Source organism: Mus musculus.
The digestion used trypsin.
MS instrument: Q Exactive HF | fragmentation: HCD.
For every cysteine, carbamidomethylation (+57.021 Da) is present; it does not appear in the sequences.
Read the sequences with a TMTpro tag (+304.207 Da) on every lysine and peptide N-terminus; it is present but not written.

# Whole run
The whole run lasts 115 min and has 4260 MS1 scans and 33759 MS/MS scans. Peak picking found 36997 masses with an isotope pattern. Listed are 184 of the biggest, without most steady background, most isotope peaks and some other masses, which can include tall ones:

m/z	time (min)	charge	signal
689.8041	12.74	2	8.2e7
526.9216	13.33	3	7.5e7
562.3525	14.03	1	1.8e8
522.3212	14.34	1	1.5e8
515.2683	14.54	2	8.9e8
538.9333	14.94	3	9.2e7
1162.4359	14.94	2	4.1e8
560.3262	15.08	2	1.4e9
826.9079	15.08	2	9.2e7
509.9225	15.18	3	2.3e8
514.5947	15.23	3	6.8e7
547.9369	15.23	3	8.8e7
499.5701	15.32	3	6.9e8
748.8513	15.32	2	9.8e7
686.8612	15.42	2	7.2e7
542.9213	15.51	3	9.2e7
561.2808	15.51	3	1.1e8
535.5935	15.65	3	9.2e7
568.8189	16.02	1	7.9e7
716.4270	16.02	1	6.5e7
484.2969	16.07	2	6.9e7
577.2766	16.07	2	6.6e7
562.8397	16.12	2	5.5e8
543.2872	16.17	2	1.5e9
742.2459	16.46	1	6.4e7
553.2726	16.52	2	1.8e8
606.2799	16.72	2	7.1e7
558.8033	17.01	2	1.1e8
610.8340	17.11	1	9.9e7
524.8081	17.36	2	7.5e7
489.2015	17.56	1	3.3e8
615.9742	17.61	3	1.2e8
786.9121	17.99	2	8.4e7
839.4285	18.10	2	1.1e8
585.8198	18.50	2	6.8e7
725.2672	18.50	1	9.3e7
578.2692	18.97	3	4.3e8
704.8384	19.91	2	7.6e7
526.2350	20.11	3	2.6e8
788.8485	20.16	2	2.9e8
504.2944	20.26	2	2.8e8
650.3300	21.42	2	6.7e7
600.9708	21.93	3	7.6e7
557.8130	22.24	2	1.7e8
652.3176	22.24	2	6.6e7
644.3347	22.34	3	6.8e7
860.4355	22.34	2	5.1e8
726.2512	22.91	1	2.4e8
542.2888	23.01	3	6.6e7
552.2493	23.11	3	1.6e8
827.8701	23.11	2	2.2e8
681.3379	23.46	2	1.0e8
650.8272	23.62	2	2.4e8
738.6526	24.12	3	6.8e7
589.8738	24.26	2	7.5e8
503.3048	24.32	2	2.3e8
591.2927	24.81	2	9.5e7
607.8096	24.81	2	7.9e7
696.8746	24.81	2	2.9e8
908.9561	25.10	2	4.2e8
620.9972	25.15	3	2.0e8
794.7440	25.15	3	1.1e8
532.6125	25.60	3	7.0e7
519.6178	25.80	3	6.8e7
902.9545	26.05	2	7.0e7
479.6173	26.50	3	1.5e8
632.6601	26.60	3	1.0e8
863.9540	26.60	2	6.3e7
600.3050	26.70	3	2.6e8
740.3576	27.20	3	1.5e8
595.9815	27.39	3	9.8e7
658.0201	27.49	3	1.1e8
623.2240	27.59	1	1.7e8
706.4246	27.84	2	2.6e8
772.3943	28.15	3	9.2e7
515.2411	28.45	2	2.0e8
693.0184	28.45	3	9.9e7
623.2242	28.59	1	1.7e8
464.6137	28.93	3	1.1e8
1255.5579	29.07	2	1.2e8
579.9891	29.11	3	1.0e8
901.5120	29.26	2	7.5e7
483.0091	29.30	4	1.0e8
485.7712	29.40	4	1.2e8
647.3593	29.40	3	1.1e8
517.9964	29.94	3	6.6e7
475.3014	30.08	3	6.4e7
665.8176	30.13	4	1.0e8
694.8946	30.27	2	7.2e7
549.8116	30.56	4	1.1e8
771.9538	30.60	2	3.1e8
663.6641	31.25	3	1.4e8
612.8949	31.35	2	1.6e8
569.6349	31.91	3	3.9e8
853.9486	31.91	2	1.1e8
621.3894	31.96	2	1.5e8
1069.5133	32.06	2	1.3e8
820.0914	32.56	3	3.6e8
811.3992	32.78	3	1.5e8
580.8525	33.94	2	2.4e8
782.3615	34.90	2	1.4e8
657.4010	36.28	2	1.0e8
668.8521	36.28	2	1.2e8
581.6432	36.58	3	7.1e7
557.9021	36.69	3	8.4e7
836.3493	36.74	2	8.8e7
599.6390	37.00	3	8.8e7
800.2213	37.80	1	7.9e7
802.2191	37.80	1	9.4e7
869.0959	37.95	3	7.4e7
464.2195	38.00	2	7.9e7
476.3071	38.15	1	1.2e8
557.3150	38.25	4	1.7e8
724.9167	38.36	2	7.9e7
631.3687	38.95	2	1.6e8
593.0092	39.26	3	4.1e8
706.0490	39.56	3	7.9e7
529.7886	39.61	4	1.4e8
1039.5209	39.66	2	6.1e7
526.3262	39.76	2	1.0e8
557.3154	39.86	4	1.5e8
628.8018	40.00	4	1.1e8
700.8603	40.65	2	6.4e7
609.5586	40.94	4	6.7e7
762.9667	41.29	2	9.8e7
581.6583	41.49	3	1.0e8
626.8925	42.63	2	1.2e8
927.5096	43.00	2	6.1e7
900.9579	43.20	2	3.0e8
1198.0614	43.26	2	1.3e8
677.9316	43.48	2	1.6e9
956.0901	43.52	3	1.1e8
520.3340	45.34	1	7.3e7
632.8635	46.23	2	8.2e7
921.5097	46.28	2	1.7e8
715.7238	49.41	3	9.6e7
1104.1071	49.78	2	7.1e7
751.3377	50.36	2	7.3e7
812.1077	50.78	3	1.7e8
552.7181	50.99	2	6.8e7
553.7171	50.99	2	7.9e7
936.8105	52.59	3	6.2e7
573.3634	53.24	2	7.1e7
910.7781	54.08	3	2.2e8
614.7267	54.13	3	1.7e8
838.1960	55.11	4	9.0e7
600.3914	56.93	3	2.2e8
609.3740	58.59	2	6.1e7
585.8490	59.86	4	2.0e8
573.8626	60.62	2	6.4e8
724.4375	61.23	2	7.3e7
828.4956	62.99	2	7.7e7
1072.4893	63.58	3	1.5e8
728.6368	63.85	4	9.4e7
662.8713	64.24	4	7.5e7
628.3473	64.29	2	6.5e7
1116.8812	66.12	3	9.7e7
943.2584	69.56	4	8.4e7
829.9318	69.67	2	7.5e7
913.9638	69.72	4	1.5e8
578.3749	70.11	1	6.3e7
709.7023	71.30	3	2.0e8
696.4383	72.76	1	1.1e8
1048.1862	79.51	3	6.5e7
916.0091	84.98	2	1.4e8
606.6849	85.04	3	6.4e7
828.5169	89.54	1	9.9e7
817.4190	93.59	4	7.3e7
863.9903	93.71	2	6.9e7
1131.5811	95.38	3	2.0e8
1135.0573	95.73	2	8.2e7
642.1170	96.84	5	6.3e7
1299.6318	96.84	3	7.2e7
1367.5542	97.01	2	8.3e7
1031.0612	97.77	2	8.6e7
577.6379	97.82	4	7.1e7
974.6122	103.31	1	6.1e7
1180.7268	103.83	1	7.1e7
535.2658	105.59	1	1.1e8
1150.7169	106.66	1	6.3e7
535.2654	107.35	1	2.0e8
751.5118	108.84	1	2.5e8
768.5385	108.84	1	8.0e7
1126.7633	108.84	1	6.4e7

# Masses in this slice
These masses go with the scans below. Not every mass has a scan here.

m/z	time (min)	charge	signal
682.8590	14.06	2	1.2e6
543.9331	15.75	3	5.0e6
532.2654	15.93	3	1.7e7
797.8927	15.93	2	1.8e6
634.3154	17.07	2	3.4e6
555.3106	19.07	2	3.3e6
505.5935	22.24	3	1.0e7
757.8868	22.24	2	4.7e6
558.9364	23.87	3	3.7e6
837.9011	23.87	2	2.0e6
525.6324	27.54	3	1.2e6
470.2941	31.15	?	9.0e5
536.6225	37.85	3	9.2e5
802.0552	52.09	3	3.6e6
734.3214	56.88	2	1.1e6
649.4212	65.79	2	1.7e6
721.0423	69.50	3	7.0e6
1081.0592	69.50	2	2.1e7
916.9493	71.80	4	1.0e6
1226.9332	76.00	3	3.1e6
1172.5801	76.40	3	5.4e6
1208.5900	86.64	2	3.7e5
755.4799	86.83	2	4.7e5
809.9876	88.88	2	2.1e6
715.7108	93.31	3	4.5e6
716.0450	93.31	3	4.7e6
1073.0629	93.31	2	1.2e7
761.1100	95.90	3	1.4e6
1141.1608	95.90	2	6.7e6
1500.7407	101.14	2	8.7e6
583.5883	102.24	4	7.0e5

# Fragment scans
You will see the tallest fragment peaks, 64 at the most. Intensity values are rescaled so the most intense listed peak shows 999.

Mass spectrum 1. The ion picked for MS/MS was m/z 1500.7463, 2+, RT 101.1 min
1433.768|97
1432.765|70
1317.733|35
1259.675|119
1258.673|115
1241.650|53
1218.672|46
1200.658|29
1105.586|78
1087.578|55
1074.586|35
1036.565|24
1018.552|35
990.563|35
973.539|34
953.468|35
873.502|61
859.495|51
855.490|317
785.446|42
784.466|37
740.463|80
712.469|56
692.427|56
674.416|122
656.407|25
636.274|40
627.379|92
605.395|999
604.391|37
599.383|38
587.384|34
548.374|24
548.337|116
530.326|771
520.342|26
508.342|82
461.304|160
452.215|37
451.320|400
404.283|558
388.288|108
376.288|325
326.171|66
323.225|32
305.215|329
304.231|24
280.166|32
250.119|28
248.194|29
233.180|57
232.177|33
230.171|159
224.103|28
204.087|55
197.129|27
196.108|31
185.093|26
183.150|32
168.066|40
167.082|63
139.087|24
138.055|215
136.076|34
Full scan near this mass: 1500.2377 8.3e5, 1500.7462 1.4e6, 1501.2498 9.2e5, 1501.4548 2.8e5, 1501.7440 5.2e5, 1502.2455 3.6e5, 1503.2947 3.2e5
Labelled peaks:
* 451.32 = y1 +K
* 508.34 = y2 +G
* 605.40 = y3 +P
* 404.28 = b1 +V
* 461.30 = b2 +G
* 953.47 = b6
* 587.38 = y3-H2O
* 674.42 = y4-H3PO4
* 859.50 = y6-H3PO4
* 973.54 = y7-H3PO4
* 1074.59 = y8-H3PO4
* 1258.67 = y10-H3PO4
* 530.33 = b3-H3PO4
* 627.38 = b4-H3PO4
* 740.46 = b5-H3PO4
* 855.49 = b6-H3PO4
* 1018.55 = b7-H3PO4
* 1105.59 = b8-H3PO4
* 1218.67 = b9-H3PO4
* 1317.73 = b10-H3PO4
* 1432.77 = b11-H3PO4
* 376.29 = a1
* 167.08 = internal PS-H2O
* 185.09 = internal PS
* 326.17 = internal PLD
* 136.08 = immonium Y
* 305.22 = tag ion
* 1259.68 = y10-H3PO4 isotope
* 1433.77 = b11-H3PO4 isotope
Rank 1: VGS[+79.9663]PLDYSLVDLPSTNGQS[+79.9663]PGK picked at isotope +1
Estimated probability: 0.98
Also possible: none close

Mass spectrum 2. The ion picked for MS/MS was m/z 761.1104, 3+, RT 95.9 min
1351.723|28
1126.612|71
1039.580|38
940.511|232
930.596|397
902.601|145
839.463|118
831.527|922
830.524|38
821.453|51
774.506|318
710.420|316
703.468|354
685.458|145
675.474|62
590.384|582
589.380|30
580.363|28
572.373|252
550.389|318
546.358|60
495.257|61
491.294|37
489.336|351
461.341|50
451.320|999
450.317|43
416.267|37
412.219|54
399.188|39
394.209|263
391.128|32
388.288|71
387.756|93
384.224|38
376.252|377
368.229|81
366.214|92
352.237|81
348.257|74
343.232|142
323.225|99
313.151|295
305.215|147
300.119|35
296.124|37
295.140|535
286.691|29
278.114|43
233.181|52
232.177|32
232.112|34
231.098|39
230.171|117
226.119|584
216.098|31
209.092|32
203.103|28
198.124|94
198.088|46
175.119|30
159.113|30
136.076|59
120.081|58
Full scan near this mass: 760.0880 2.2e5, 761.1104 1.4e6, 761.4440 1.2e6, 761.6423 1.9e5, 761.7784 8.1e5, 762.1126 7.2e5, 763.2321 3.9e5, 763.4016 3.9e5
Labelled peaks:
* 451.32 = y1 +K
* 550.39 = y2 +V
* 710.42 = y3 +C
* 839.46 = y4 +E
* 940.51 = y5 +T
* 1039.58 = y6 +V
* 1126.61 = y7 +S
* 1351.72 = y9 +PQ
* 376.25 = b1 +A
* 489.34 = b2 +I
* 590.38 = b3 +T
* 703.47 = b4 +I
* 774.51 = b5 +A
* 831.53 = b6 +G
* 930.60 = b7 +V
* 821.45 = y4-H2O
* 572.37 = b3-H2O
* 685.46 = b4-H2O
* 348.26 = a1
* 461.34 = a2
* 675.47 = a4
* 902.60 = a7
* 198.09 = internal QS-H2O
* 198.12 = internal PQ-CO
* 203.10 = internal TE-CO
* 216.10 = internal QS
* 226.12 = internal PQ
* 231.10 = internal TE
* 295.14 = internal PQS-H2O
* 313.15 = internal PQS
* 391.13 = internal TEC
* 412.22 = internal VPQS
* 305.22 = tag ion
Rank 1: AITIAGVPQSVTECVK
Estimated probability: 0.99
Also possible: none close

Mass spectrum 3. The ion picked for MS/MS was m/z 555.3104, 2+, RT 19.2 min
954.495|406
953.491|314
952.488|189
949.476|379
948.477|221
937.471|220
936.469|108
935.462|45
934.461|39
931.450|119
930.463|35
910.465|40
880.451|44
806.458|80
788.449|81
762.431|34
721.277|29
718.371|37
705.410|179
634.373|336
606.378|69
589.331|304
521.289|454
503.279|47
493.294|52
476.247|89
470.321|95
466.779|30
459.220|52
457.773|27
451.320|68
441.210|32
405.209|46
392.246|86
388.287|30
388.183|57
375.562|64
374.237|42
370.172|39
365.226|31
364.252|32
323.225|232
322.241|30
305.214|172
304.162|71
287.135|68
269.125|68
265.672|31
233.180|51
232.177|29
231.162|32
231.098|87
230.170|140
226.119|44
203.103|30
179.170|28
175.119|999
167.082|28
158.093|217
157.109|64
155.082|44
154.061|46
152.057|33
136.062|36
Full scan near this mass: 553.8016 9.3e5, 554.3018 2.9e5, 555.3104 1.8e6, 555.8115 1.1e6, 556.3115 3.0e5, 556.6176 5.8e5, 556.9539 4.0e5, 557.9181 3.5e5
Labelled peaks:
* 175.12 = y1 +R
* 304.16 = y2 +E
* 405.21 = y3 +T
* 476.25 = y4 +A
* 589.33 = y5 +I
* 718.37 = y6 +E
* 392.25 = b1 +S
* 521.29 = b2 +E
* 634.37 = b3 +I
* 705.41 = b4 +A
* 806.46 = b5 +T
* 157.11 = y1-H2O
* 158.09 = y1-NH3
* 287.14 = y2-NH3
* 388.18 = y3-NH3
* 459.22 = y4-NH3
* 503.28 = b2-H2O
* 788.45 = b5-H2O
* 364.25 = a1
* 493.29 = a2
* 606.38 = a3
* 203.10 = internal TE-CO
* 231.10 = internal TE
* 305.21 = tag ion
Rank 1: SEIATER
Estimated probability: 0.99
Also possible: none close

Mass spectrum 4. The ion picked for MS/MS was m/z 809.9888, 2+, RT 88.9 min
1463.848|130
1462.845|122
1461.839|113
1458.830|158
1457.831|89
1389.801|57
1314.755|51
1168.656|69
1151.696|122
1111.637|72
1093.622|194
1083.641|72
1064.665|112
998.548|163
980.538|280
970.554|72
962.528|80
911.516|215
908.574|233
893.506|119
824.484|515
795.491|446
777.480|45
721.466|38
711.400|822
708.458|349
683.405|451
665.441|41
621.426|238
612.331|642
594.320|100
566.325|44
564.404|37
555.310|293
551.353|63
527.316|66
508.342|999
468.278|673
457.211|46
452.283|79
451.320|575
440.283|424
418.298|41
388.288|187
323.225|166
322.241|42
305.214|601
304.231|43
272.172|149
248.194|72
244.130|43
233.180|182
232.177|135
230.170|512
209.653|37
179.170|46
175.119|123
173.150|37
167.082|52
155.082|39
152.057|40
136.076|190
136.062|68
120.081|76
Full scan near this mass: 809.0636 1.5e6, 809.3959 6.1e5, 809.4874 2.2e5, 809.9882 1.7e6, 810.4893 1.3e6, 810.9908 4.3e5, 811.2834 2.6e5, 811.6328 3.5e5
Labelled peaks:
* 451.32 = y1 +K
* 508.34 = y2 +G
* 621.43 = y3 +I
* 708.46 = y4 +S
* 795.49 = y5 +S
* 908.57 = y6 +L
* 1064.67 = y8 +GV
* 1151.70 = y9 +S
* 468.28 = b1 +Y
* 555.31 = b2 +S
* 612.33 = b3 +G
* 711.40 = b4 +V
* 824.48 = b5 +L
* 911.52 = b6 +S
* 998.55 = b7 +S
* 1111.64 = b8 +I
* 1168.66 = b9 +G
* 777.48 = y5-H2O
* 594.32 = b3-H2O
* 893.51 = b6-H2O
* 980.54 = b7-H2O
* 1093.62 = b8-H2O
* 440.28 = a1
* 527.32 = a2
* 683.41 = a4
* 970.55 = a7
* 1083.64 = a8
* 244.13 = internal SGV
* 136.08 = immonium Y
* 305.21 = tag ion
Rank 1: YSGVLSSIGK
Estimated probability: 0.99
Also possible: none close

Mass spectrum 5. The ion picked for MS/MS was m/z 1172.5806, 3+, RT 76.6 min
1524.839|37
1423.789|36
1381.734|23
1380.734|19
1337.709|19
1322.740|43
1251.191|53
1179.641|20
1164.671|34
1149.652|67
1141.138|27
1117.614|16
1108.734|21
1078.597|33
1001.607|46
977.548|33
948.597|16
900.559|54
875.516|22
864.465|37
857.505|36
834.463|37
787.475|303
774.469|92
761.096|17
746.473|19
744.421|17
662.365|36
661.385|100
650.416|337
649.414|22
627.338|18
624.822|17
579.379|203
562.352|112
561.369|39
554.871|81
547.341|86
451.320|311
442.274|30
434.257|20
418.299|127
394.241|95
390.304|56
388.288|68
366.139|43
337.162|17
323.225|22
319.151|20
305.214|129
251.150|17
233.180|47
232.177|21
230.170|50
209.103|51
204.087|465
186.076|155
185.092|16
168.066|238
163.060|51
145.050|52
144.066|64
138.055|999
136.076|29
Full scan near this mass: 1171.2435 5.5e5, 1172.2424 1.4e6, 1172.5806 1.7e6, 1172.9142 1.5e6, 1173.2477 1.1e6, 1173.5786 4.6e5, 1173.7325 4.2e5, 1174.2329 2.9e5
Labelled peaks:
* 451.32 = y1 +K
* 579.38 = y2 +Q
* 650.42 = y3 +A
* 787.48 = y4 +H
* 394.24 = y4++
* 900.56 = y5 +I
* 1001.61 = y6 +T
* 1164.67 = y7 +Y
* 1322.74 = y9 +GT
* 1423.79 = y10 +T
* 1524.84 = y11 +T
* 418.30 = b1 +L
* 547.34 = b2 +E
* 661.39 = b3 +N
* 774.47 = b4 +I
* 875.52 = b5 +T
* 561.37 = y2-H2O
* 562.35 = y2-NH3
* 442.27 = y5-NH3++
* 857.51 = b5-H2O
* 1117.61 = b8-NH3
* 1380.73 = b10-H2O
* 390.30 = a1
* 746.47 = a4
* 138.06 = HexNAc fragment
* 144.07 = HexNAc fragment
* 168.07 = HexNAc-2H2O
* 186.08 = HexNAc-H2O
* 204.09 = HexNAc
* 366.14 = HexHexNAc
* 834.46 = Y1+++
* 1149.65 = Y0++
* 1251.19 = Y1++
* 209.10 = internal HA
* 251.15 = internal IH
* 337.16 = internal HAQ
* 136.08 = immonium Y
* 305.21 = tag ion
* 1381.73 = b10-H2O isotope
Rank 1: LEN[+1216.4229]ITTGTYTIHAQK picked at isotope +1
Estimated probability: 0.90
Also possible: none close

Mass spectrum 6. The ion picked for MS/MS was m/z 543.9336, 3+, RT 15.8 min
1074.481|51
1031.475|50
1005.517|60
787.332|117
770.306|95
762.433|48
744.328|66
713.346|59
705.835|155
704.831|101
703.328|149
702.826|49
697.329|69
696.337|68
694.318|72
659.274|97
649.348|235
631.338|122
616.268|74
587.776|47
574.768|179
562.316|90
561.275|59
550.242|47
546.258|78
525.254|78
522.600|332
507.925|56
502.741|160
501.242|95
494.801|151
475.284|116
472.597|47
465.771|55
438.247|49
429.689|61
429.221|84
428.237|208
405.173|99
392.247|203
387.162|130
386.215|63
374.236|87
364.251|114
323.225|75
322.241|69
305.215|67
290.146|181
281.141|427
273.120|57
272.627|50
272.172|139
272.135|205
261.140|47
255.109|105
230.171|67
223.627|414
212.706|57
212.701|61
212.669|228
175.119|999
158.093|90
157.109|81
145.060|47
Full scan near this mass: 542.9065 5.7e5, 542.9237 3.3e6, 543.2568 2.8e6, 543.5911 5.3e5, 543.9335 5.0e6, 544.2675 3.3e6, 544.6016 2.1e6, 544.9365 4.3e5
Labelled peaks:
* 175.12 = y1 +R
* 290.15 = y2 +D
* 223.63 = y3++ +R
* 561.28 = y4 +D
* 281.14 = y4++
* 502.74 = y8++
* 546.26 = y9++ +S
* 392.25 = b1 +S
* 713.35 = b4 +M[+15.9949]SS
* 157.11 = y1-H2O
* 158.09 = y1-NH3
* 272.14 = y2-H2O
* 273.12 = y2-NH3
* 428.24 = y3-H2O
* 429.22 = y3-NH3
* 272.63 = y4-NH3++
* 659.27 = y5-NH3
* 787.33 = y6-NH3
* 1074.48 = y9-NH3
* 475.28 = b2-CH4SO
* 562.32 = b3-CH4SO
* 649.35 = b4-CH4SO
* 762.43 = b5-CH4SO
* 1005.52 = b7-CH4SO
* 364.25 = a1
* 522.60 = precursor-CH4SO+++
* 387.16 = internal DDR
* 305.22 = tag ion
Rank 1: SM[+15.9949]SSLQDDRDR
Estimated probability: 0.99
Also possible: none close

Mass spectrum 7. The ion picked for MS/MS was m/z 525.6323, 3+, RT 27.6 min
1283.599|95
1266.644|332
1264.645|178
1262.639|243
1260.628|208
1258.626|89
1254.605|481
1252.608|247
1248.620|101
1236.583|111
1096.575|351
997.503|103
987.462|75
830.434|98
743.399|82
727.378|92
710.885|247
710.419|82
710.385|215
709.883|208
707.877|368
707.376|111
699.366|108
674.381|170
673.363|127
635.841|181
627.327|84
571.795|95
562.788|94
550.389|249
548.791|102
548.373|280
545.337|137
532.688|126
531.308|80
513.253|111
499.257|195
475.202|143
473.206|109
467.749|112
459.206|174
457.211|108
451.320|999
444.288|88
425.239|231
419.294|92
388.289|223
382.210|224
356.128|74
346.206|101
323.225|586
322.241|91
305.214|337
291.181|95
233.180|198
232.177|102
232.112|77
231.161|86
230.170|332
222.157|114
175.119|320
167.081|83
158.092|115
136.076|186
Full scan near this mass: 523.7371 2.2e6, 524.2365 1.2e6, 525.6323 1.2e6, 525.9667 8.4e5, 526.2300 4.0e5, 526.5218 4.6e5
Labelled peaks:
* 451.32 = y1 +K
* 550.39 = y2 +V
* 710.42 = y3 +C
* 231.16 = b1++ +R
* 346.21 = b3++ +TE
* 513.25 = b6++ +SSC
* 562.79 = b7++ +V
* 548.79 = y7-H2O++
* 545.34 = b2-NH3
* 674.38 = b3-NH3
* 305.21 = tag ion
Rank 1: RTESSCVK
Estimated probability: 0.99
Also possible: none close

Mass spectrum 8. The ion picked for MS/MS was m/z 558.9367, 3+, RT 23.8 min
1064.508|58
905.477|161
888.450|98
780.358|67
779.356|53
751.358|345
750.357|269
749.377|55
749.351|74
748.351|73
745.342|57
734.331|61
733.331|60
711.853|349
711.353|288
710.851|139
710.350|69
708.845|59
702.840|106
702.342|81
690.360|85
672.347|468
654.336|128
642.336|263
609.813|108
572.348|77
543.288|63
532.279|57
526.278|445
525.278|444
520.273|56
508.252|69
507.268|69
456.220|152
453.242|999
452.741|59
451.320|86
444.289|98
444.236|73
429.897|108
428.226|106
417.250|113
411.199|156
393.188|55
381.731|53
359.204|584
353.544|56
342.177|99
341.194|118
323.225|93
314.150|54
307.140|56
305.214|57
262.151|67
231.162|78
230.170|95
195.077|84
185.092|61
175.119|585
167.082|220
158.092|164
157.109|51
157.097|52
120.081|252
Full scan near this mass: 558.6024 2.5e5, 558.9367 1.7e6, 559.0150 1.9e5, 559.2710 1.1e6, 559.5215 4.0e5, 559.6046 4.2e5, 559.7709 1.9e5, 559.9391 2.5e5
Labelled peaks:
* 175.12 = y1 +R
* 262.15 = y2 +S
* 359.20 = y3 +P
* 231.16 = b1++ +R
* 905.48 = b5
* 453.24 = b5++
* 157.11 = y1-H2O
* 158.09 = y1-NH3
* 341.19 = y3-H2O
* 342.18 = y3-NH3
* 428.23 = y4-H3PO4
* 525.28 = y5-H3PO4
* 672.35 = y6-H3PO4
* 572.35 = b2-NH3
* 888.45 = b5-NH3
* 444.24 = b5-H2O++
* 609.81 = b8-H3PO4++
* 526.28 = precursor-H3PO4+++
* 157.10 = internal PS-CO
* 167.08 = internal PS-H2O
* 185.09 = internal PS
* 120.08 = immonium F
* 305.21 = tag ion
Rank 1: RQNSDFPS[+79.9663]PSR
Estimated probability: 0.99
Also possible: none close

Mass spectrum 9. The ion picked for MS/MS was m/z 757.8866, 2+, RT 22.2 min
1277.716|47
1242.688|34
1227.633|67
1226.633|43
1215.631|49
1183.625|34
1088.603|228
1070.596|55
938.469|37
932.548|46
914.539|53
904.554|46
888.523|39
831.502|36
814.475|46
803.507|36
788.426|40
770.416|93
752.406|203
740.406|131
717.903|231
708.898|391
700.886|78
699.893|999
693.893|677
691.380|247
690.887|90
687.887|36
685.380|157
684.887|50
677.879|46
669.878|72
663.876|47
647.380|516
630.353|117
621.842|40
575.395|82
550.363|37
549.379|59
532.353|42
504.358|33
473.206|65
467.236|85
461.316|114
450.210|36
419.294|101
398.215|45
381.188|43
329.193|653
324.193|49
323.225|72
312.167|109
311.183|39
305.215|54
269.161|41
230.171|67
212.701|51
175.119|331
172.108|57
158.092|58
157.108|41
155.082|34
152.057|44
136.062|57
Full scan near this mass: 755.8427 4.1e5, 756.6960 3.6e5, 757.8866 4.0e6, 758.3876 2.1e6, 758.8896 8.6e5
Labelled peaks:
* 175.12 = y1 +R
* 329.19 = y3 +PG
* 461.32 = b1 +R
* 532.35 = b2 +A
* 647.38 = b3 +D
* 831.50 = b5 +AL
* 932.55 = b6 +T
* 157.11 = y1-H2O
* 158.09 = y1-NH3
* 311.18 = y3-H2O
* 312.17 = y3-NH3
* 398.22 = y4-H3PO4
* 770.42 = y8-H3PO4
* 630.35 = b3-NH3
* 814.48 = b5-NH3
* 914.54 = b6-H2O
* 1088.60 = b8-H3PO4
* 621.84 = b10-H3PO4++
* 504.36 = a2
* 803.51 = a5
* 904.55 = a6
* 708.90 = precursor-H3PO4++
* 305.22 = tag ion
Rank 1: RADALTSS[+79.9663]PGR
Estimated probability: 0.98
Also possible: none close

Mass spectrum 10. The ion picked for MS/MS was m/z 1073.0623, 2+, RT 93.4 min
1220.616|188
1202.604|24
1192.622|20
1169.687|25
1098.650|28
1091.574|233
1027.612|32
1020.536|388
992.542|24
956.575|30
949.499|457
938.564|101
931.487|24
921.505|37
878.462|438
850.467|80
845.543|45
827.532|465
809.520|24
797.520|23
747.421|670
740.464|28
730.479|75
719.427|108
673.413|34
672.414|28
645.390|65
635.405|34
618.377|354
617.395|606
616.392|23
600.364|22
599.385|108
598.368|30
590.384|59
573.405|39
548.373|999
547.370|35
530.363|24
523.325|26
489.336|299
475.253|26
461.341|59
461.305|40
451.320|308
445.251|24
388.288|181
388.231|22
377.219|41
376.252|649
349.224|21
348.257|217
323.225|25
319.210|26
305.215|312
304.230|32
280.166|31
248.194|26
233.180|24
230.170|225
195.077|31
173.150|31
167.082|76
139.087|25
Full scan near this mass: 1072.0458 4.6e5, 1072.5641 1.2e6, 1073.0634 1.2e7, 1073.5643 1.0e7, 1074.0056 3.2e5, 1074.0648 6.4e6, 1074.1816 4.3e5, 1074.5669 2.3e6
Labelled peaks:
* 451.32 = y1 +K
* 548.37 = y2 +P
* 376.25 = b1 +A
* 489.34 = b2 +L
* 618.38 = b3 +E
* 747.42 = b4 +E
* 878.46 = b5 +M
* 949.50 = b6 +A
* 1020.54 = b7 +A
* 1091.57 = b8 +A
* 1220.62 = b9 +E
* 530.36 = y2-H2O
* 617.40 = y3-H3PO4
* 730.48 = y4-H3PO4
* 827.53 = y5-H3PO4
* 956.58 = y6-H3PO4
* 1027.61 = y7-H3PO4
* 1098.65 = y8-H3PO4
* 1169.69 = y9-H3PO4
* 600.36 = b3-H2O
* 931.49 = b6-H2O
* 1202.60 = b9-H2O
* 348.26 = a1
* 461.34 = a2
* 590.38 = a3
* 719.43 = a4
* 850.47 = a5
* 921.51 = a6
* 992.54 = a7
* 1192.62 = a9
* 305.22 = tag ion
Rank 1: ALEEMAAAEPLS[+79.9663]PK
Estimated probability: 0.99
Also possible: none close

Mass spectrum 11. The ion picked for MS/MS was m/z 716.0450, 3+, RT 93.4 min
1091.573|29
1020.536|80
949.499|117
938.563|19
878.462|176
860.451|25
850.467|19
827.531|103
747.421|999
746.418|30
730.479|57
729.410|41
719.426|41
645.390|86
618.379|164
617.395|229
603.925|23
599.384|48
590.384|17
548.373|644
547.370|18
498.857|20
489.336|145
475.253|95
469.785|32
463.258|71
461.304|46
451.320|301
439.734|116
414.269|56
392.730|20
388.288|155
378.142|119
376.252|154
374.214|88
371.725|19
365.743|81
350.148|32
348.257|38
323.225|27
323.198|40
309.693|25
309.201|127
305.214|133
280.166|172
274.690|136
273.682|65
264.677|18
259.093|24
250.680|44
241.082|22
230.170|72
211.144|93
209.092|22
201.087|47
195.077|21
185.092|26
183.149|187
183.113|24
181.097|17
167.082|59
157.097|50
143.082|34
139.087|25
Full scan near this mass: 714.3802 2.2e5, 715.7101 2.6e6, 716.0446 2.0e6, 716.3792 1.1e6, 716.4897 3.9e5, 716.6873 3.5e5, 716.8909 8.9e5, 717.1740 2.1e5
Labelled peaks:
* 451.32 = y1 +K
* 548.37 = y2 +P
* 274.69 = y2++
* 463.26 = y5++ +PLS[+79.9663]
* 376.25 = b1 +A
* 489.34 = b2 +L
* 618.38 = b3 +E
* 747.42 = b4 +E
* 878.46 = b5 +M
* 949.50 = b6 +A
* 1020.54 = b7 +A
* 1091.57 = b8 +A
* 617.40 = y3-H3PO4
* 309.20 = y3-H3PO4++
* 730.48 = y4-H3PO4
* 365.74 = y4-H3PO4++
* 827.53 = y5-H3PO4
* 414.27 = y5-H3PO4++
* 729.41 = b4-H2O
* 860.45 = b5-H2O
* 348.26 = a1
* 590.38 = a3
* 719.43 = a4
* 850.47 = a5
* 143.08 = internal AA
* 183.15 = internal PL-CO
* 201.09 = internal AE
* 211.14 = internal PL
* 241.08 = internal EE-H2O
* 259.09 = internal EE
* 378.14 = internal PLS[+79.9663]
* 305.21 = tag ion
Rank 1: ALEEMAAAEPLS[+79.9663]PK picked at isotope +1
Estimated probability: 0.99
Also possible: none close

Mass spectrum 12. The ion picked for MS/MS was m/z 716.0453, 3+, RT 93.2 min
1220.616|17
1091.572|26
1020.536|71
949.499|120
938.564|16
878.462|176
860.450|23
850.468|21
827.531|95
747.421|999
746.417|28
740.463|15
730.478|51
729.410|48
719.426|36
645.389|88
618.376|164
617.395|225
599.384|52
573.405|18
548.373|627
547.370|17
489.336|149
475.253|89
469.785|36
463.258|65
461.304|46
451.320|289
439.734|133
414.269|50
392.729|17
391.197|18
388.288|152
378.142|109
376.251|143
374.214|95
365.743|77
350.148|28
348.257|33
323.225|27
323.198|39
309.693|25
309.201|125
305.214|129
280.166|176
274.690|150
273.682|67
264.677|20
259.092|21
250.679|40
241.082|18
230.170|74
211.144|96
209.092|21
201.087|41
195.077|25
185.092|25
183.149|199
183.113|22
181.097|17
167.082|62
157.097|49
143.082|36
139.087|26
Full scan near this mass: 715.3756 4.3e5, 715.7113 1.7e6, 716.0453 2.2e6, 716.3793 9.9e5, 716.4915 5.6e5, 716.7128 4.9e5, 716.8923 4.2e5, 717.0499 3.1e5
Labelled peaks:
* 451.32 = y1 +K
* 548.37 = y2 +P
* 274.69 = y2++
* 463.26 = y5++ +PLS[+79.9663]
* 376.25 = b1 +A
* 489.34 = b2 +L
* 618.38 = b3 +E
* 747.42 = b4 +E
* 878.46 = b5 +M
* 949.50 = b6 +A
* 1020.54 = b7 +A
* 1091.57 = b8 +A
* 1220.62 = b9 +E
* 617.40 = y3-H3PO4
* 309.20 = y3-H3PO4++
* 730.48 = y4-H3PO4
* 365.74 = y4-H3PO4++
* 827.53 = y5-H3PO4
* 414.27 = y5-H3PO4++
* 729.41 = b4-H2O
* 860.45 = b5-H2O
* 348.26 = a1
* 719.43 = a4
* 850.47 = a5
* 143.08 = internal AA
* 183.15 = internal PL-CO
* 201.09 = internal AE
* 211.14 = internal PL
* 241.08 = internal EE-H2O
* 259.09 = internal EE
* 378.14 = internal PLS[+79.9663]
* 305.21 = tag ion
Rank 1: ALEEMAAAEPLS[+79.9663]PK picked at isotope +1
Estimated probability: 0.99
Also possible: none close

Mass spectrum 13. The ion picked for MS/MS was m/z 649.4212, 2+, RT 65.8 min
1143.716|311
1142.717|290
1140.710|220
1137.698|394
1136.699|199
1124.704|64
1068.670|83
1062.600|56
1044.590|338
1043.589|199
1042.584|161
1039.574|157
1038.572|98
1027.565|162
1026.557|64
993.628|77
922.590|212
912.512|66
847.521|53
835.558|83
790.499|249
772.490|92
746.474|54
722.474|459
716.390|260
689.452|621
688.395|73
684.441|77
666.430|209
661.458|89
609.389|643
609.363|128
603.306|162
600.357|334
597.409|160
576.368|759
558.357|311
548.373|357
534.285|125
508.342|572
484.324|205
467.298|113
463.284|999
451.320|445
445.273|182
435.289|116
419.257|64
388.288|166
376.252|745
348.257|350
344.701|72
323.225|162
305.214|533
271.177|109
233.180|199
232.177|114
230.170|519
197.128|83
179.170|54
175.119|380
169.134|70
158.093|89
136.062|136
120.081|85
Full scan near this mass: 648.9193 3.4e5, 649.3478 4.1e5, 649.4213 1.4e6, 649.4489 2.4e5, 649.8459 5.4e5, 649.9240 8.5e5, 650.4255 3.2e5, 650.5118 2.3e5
Labelled peaks:
* 451.32 = y1 +K
* 508.34 = y2 +G
* 609.39 = y3 +T
* 722.47 = y4 +L
* 835.56 = y5 +I
* 922.59 = y6 +S
* 376.25 = b1 +A
* 463.28 = b2 +S
* 576.37 = b3 +I
* 689.45 = b4 +L
* 790.50 = b5 +T
* 847.52 = b6 +G
* 445.27 = b2-H2O
* 558.36 = b3-H2O
* 772.49 = b5-H2O
* 348.26 = a1
* 435.29 = a2
* 548.37 = a3
* 661.46 = a4
* 305.21 = tag ion
Rank 1: ASILTGK
Estimated probability: 0.90
Also possible: none close

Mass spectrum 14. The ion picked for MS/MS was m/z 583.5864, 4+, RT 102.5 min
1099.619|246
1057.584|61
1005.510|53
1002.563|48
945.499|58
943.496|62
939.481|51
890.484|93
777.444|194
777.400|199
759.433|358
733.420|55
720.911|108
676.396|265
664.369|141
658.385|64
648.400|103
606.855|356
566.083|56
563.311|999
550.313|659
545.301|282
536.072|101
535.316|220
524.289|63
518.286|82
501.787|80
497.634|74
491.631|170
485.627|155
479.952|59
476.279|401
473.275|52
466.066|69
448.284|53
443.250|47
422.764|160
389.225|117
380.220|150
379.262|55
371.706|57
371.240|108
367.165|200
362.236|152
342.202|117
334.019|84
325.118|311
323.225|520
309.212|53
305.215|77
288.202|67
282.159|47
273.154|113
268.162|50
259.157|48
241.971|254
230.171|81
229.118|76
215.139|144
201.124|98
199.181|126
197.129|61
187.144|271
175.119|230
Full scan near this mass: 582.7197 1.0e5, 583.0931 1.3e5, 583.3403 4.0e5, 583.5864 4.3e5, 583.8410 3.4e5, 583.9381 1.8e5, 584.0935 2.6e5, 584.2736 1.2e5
Labelled peaks: none
Rank 1: no peptide assigned

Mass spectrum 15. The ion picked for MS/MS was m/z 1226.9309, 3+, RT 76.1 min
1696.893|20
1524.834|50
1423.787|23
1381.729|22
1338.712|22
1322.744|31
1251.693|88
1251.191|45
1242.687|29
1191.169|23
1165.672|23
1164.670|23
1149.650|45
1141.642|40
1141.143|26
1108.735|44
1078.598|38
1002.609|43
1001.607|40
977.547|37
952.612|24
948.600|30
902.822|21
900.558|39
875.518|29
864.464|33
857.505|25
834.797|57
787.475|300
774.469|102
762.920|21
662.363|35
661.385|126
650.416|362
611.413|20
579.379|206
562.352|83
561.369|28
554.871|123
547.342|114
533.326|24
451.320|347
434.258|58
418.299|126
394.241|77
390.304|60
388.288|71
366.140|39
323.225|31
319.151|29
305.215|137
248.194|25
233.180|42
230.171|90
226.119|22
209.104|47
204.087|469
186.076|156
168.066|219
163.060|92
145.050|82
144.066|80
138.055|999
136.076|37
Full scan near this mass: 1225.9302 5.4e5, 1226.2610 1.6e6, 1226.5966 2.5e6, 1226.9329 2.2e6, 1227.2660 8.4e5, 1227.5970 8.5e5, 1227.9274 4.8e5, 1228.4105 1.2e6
Labelled peaks:
* 451.32 = y1 +K
* 579.38 = y2 +Q
* 650.42 = y3 +A
* 787.48 = y4 +H
* 394.24 = y4++
* 900.56 = y5 +I
* 1001.61 = y6 +T
* 1164.67 = y7 +Y
* 1322.74 = y9 +GT
* 1423.79 = y10 +T
* 1524.83 = y11 +T
* 762.92 = y11++
* 418.30 = b1 +L
* 547.34 = b2 +E
* 661.39 = b3 +N
* 774.47 = b4 +I
* 875.52 = b5 +T
* 561.37 = y2-H2O
* 562.35 = y2-NH3
* 857.51 = b5-H2O
* 1381.73 = b10-NH3
* 390.30 = a1
* 138.06 = HexNAc fragment
* 144.07 = HexNAc fragment
* 168.07 = HexNAc-2H2O
* 186.08 = HexNAc-H2O
* 204.09 = HexNAc
* 366.14 = HexHexNAc
* 1149.65 = Y0++
* 1251.19 = Y1++
* 209.10 = internal HA
* 136.08 = immonium Y
* 305.22 = tag ion
* 1002.61 = y6 isotope
* 1165.67 = y7 isotope
* 1251.69 = Y1++ isotope
Rank 1: LEN[+1378.4757]ITTGTYTIHAQK picked at isotope +2
Estimated probability: 0.90
Also possible: none close

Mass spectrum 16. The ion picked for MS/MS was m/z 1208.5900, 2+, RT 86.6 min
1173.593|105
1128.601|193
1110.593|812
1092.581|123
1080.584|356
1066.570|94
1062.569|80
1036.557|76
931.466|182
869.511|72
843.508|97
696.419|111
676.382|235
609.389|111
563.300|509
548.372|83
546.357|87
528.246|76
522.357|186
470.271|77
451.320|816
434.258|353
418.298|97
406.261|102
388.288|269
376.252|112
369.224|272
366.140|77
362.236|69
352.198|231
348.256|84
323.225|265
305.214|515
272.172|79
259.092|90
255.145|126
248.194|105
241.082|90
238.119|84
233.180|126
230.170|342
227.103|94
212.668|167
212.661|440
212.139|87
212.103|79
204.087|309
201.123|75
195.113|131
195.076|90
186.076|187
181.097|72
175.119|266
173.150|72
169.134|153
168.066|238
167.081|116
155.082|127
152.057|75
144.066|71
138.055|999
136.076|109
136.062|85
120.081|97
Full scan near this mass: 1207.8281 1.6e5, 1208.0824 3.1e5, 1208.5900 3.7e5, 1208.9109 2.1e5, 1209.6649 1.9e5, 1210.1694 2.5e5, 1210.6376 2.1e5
Labelled peaks:
* 451.32 = y1 +K
* 522.36 = y2 +A
* 609.39 = y3 +S
* 696.42 = y4 +S
* 434.26 = b1 +E
* 563.30 = b2 +E
* 676.38 = b3 +L
* 1080.58 = y8-CH4SO
* 931.47 = b6-H3PO4
* 1173.59 = b8-H3PO4
* 406.26 = a1
* 305.21 = tag ion
Rank 1: EELAS[+79.9663]DLEEM[+15.9949]ATSSAK picked at isotope +1
Estimated probability: 0.60
Also possible: EELASDLEEM[+15.9949]AT[+79.9663]SSAK picked at isotope +1, 0.15
Too few site-determining ions to place the modification firmly.

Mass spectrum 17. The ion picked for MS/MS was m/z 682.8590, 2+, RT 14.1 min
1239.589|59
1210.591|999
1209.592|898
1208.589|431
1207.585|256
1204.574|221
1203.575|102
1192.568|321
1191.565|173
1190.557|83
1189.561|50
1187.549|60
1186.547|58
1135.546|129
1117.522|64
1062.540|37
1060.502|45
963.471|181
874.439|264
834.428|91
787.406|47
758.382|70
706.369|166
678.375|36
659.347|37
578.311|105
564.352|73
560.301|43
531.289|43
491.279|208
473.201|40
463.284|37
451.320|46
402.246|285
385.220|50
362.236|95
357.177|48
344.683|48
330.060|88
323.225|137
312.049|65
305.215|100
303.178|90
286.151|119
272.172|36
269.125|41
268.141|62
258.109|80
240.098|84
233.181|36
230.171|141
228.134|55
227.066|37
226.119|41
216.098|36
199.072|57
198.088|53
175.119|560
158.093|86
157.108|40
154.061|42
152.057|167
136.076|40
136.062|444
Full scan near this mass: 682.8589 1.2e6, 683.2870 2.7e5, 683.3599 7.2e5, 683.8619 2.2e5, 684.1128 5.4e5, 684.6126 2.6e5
Labelled peaks:
* 175.12 = y1 +R
* 303.18 = y2 +Q
* 402.25 = y3 +V
* 531.29 = y4 +E
* 659.35 = y5 +Q
* 787.41 = y6 +Q
* 874.44 = y7 +S
* 362.24 = b1 +G
* 491.28 = b2 +E
* 578.31 = b3 +S
* 706.37 = b4 +Q
* 834.43 = b5 +Q
* 963.47 = b6 +E
* 1062.54 = b7 +V
* 157.11 = y1-H2O
* 158.09 = y1-NH3
* 286.15 = y2-NH3
* 385.22 = y3-NH3
* 560.30 = b3-H2O
* 463.28 = a2
* 678.38 = a4
* 357.18 = internal QEV
* 473.20 = internal ESQQ
* 305.22 = tag ion
Rank 1: GESQQEVQR
Estimated probability: 0.99
Also possible: none close

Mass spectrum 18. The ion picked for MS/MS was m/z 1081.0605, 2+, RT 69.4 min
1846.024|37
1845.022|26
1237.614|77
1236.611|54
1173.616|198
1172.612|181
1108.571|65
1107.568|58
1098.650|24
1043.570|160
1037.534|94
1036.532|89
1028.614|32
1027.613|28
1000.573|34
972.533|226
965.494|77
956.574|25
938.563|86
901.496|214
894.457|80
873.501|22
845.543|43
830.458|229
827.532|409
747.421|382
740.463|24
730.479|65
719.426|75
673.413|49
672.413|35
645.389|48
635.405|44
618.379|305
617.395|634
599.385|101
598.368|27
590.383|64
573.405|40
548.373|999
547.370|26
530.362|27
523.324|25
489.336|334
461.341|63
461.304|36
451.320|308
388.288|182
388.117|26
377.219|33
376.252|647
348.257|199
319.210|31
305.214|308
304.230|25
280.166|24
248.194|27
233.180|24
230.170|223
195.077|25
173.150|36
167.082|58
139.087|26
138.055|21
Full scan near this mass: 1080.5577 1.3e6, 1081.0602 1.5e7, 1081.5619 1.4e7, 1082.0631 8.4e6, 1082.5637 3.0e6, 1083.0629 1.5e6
Compared with scan 10, the neutral mass is about 16.00 Da heavier. Recurring here: that scan's b1, b2, b3, b4, y1 and y2. Shifted by that mass: that scan's b5 to 894.46, b6 to 965.49, b7 to 1036.53, b8 to 1107.57, b9 to 1236.61.
Labelled peaks:
* 451.32 = y1 +K
* 548.37 = y2 +P
* 376.25 = b1 +A
* 489.34 = b2 +L
* 618.38 = b3 +E
* 747.42 = b4 +E
* 894.46 = b5 +M[+15.9949]
* 965.49 = b6 +A
* 1036.53 = b7 +A
* 1107.57 = b8 +A
* 1236.61 = b9 +E
* 530.36 = y2-H2O
* 617.40 = y3-H3PO4
* 730.48 = y4-H3PO4
* 827.53 = y5-H3PO4
* 956.57 = y6-H3PO4
* 1027.61 = y7-H3PO4
* 1108.57 = y7-NH3
* 1098.65 = y8-H3PO4
* 830.46 = b5-CH4SO
* 901.50 = b6-CH4SO
* 972.53 = b7-CH4SO
* 1043.57 = b8-CH4SO
* 1172.61 = b9-CH4SO
* 348.26 = a1
* 461.34 = a2
* 590.38 = a3
* 719.43 = a4
* 305.21 = tag ion
* 1028.61 = y7-H3PO4 isotope
* 1037.53 = b7 isotope
* 1173.62 = b9-CH4SO isotope
* 1237.61 = b9 isotope
Rank 1: ALEEM[+15.9949]AAAEPLS[+79.9663]PK
Estimated probability: 0.99
Also possible: none close

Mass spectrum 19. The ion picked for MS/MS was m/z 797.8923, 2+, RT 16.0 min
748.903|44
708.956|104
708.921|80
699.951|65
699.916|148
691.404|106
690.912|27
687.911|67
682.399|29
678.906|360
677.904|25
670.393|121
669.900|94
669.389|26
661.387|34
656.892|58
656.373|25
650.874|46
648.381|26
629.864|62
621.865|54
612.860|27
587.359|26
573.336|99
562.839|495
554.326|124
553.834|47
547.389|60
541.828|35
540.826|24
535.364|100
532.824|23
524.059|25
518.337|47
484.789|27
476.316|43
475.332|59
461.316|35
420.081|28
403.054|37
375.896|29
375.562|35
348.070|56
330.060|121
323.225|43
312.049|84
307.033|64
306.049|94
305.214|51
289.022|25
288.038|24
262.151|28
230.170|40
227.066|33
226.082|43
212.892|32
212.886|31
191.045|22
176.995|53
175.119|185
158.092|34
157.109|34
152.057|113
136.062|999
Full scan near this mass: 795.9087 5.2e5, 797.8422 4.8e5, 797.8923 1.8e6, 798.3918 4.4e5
Labelled peaks:
* 175.12 = y1 +R
* 262.15 = y2 +S
* 573.34 = y5 +PLT
* 518.34 = b2 +GR
* 157.11 = y1-H2O
* 158.09 = y1-NH3
* 656.37 = y6-H3PO4
* 587.36 = b3-H3PO4
* 748.90 = precursor-H3PO4++
* 305.21 = tag ion
Rank 1: GRS[+79.9663]RT[+79.9663]PLTSR
Estimated probability: 0.85
Also possible: none close

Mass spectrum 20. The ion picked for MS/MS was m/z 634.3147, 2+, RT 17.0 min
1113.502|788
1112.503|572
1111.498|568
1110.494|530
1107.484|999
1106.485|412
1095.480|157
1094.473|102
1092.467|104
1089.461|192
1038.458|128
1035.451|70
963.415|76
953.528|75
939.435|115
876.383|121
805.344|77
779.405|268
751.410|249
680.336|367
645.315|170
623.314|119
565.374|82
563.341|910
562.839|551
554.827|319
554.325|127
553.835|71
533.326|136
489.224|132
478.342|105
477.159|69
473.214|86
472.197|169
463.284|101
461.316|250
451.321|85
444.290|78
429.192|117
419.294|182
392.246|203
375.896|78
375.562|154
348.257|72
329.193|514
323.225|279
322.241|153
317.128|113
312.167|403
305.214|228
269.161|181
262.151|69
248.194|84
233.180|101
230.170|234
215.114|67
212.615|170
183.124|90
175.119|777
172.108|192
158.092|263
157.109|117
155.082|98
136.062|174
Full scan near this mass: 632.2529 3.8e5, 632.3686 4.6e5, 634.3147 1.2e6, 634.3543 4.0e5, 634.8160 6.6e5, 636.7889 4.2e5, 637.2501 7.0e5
Labelled peaks:
* 175.12 = y1 +R
* 329.19 = y3 +PG
* 489.22 = y4 +C
* 645.32 = y6 +GV
* 805.34 = y7 +C
* 876.38 = y8 +A
* 392.25 = b1 +S
* 463.28 = b2 +A
* 623.31 = b3 +C
* 680.34 = b4 +G
* 779.41 = b5 +V
* 939.44 = b6 +C
* 157.11 = y1-H2O
* 158.09 = y1-NH3
* 215.11 = y2-NH3
* 312.17 = y3-NH3
* 472.20 = y4-NH3
* 751.41 = a5
* 317.13 = internal CGV
* 477.16 = internal CGVC
* 305.21 = tag ion
Rank 1: SACGVCPGR
Estimated probability: 0.99
Also possible: none close

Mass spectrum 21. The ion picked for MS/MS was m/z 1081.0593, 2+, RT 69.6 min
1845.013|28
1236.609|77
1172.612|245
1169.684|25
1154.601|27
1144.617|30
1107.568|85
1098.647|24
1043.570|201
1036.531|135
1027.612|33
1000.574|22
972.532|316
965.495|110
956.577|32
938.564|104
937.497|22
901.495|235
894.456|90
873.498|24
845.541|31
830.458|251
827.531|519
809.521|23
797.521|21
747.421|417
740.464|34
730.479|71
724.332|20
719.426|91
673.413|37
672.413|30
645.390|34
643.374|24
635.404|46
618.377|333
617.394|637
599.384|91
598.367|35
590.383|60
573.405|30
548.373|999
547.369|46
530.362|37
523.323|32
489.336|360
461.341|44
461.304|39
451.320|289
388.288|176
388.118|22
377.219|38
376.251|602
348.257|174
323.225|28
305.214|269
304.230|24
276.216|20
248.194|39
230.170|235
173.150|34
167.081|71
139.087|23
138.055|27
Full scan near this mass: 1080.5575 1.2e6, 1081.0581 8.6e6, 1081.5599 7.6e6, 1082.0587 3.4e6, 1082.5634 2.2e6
Same precursor as scan 18 and at about the same time. The peaks in common include scan 18's b4, b5, b6, b7, b8, b9, y1 and y2.
Labelled peaks:
* 451.32 = y1 +K
* 548.37 = y2 +P
* 376.25 = b1 +A
* 489.34 = b2 +L
* 618.38 = b3 +E
* 747.42 = b4 +E
* 894.46 = b5 +M[+15.9949]
* 965.50 = b6 +A
* 1036.53 = b7 +A
* 1107.57 = b8 +A
* 1236.61 = b9 +E
* 530.36 = y2-H2O
* 617.39 = y3-H3PO4
* 730.48 = y4-H3PO4
* 827.53 = y5-H3PO4
* 956.58 = y6-H3PO4
* 1027.61 = y7-H3PO4
* 1098.65 = y8-H3PO4
* 1169.68 = y9-H3PO4
* 830.46 = b5-CH4SO
* 901.50 = b6-CH4SO
* 972.53 = b7-CH4SO
* 1043.57 = b8-CH4SO
* 1172.61 = b9-CH4SO
* 348.26 = a1
* 461.34 = a2
* 590.38 = a3
* 719.43 = a4
* 937.50 = a6
* 305.21 = tag ion
Rank 1: ALEEM[+15.9949]AAAEPLS[+79.9663]PK
Estimated probability: 0.99
Also possible: none close

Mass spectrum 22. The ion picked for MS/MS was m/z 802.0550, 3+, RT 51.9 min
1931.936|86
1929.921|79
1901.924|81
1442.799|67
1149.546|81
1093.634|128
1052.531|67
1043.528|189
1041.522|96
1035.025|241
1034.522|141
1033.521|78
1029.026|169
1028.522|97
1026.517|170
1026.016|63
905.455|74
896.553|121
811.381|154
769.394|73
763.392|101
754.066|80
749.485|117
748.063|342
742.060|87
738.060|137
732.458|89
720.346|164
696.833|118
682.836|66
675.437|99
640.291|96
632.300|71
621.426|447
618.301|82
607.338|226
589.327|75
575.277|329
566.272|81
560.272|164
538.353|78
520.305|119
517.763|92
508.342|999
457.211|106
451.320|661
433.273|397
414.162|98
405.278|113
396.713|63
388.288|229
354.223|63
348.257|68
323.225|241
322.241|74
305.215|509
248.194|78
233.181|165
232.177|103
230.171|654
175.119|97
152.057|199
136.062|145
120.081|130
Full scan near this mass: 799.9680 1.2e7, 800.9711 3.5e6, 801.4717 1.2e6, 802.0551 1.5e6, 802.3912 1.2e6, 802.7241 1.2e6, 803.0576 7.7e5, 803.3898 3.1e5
Labelled peaks:
* 451.32 = y1 +K
* 508.34 = y2 +G
* 621.43 = y3 +I
* 749.49 = y4 +Q
* 896.55 = y5 +F
* 433.27 = b1 +Q
* 520.31 = b2 +S
* 607.34 = b3 +S
* 732.46 = y4-NH3
* 1093.63 = y7-CH4SO
* 589.33 = b3-H2O
* 763.39 = b5-H3PO4
* 1034.52 = b7-H3PO4
* 517.76 = b7-H3PO4++
* 1149.55 = b8-H3PO4
* 575.28 = b8-H3PO4++
* 632.30 = b9-H3PO4++
* 405.28 = a1
* 769.39 = precursor-H3PO4+++
* 120.08 = immonium F
* 305.22 = tag ion
Rank 1: QSSSS[+79.9663]RDDNM[+15.9949]FQIGK
Estimated probability: 0.50
Also possible: QSSS[+79.9663]SRDDNM[+15.9949]FQIGK, 0.45
Too few site-determining ions to place the modification firmly.

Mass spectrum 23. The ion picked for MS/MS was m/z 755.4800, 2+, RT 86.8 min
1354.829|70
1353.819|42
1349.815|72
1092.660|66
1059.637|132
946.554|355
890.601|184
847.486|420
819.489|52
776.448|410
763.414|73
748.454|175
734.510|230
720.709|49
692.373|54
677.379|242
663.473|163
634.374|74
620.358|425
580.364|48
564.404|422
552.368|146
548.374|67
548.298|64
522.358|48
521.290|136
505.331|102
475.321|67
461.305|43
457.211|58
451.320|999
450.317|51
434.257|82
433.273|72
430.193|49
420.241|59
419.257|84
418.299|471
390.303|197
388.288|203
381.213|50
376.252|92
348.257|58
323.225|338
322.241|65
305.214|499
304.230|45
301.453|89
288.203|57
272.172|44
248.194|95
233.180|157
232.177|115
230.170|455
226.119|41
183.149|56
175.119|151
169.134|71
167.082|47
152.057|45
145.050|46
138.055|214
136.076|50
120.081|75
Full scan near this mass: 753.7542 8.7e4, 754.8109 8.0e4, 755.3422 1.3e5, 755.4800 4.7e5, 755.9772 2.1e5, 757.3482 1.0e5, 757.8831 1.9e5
Labelled peaks:
* 451.32 = y1 +K
* 564.40 = y2 +L
* 663.47 = y3 +V
* 734.51 = y4 +A
* 890.60 = y6 +GV
* 1092.66 = y8 +SD
* 418.30 = b1 +L
* 505.33 = b2 +S
* 620.36 = b3 +D
* 677.38 = b4 +G
* 776.45 = b5 +V
* 847.49 = b6 +A
* 946.55 = b7 +V
* 1059.64 = b8 +L
* 390.30 = a1
* 748.45 = a5
* 819.49 = a6
* 305.21 = tag ion
Rank 1: LSDGVAVLK
Estimated probability: 0.99
Also possible: none close

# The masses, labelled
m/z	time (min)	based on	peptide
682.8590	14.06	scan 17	GESQQEVQR
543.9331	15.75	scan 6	SM[+15.9949]SSLQDDRDR
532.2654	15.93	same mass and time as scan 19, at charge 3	GRS[+79.9663]RT[+79.9663]PLTSR
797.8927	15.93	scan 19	GRS[+79.9663]RT[+79.9663]PLTSR
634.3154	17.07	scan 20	SACGVCPGR
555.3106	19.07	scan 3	SEIATER
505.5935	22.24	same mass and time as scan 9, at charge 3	RADALTSS[+79.9663]PGR
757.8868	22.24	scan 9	RADALTSS[+79.9663]PGR
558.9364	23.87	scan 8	RQNSDFPS[+79.9663]PSR
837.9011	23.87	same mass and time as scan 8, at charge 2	RQNSDFPS[+79.9663]PSR
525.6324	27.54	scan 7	RTESSCVK
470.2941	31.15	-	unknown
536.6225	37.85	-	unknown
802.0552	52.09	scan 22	QSSSS[+79.9663]RDDNM[+15.9949]FQIGK (site uncertain)
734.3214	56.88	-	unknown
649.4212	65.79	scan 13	ASILTGK
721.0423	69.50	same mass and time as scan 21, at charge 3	ALEEM[+15.9949]AAAEPLS[+79.9663]PK
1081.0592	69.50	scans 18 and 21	ALEEM[+15.9949]AAAEPLS[+79.9663]PK
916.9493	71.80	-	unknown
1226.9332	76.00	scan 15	LEN[+1378.4757]ITTGTYTIHAQK picked at isotope +2
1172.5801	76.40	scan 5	LEN[+1216.4229]ITTGTYTIHAQK picked at isotope +1
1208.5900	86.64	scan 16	EELAS[+79.9663]DLEEM[+15.9949]ATSSAK picked at isotope +1 (uncertain)
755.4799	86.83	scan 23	LSDGVAVLK
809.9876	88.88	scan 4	YSGVLSSIGK
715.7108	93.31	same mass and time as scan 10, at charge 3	ALEEMAAAEPLS[+79.9663]PK
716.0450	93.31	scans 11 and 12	ALEEMAAAEPLS[+79.9663]PK picked at isotope +1
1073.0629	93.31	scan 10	ALEEMAAAEPLS[+79.9663]PK
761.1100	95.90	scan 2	AITIAGVPQSVTECVK
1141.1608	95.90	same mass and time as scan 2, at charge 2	AITIAGVPQSVTECVK
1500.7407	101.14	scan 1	VGS[+79.9663]PLDYSLVDLPSTNGQS[+79.9663]PGK picked at isotope +1
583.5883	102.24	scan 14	unknown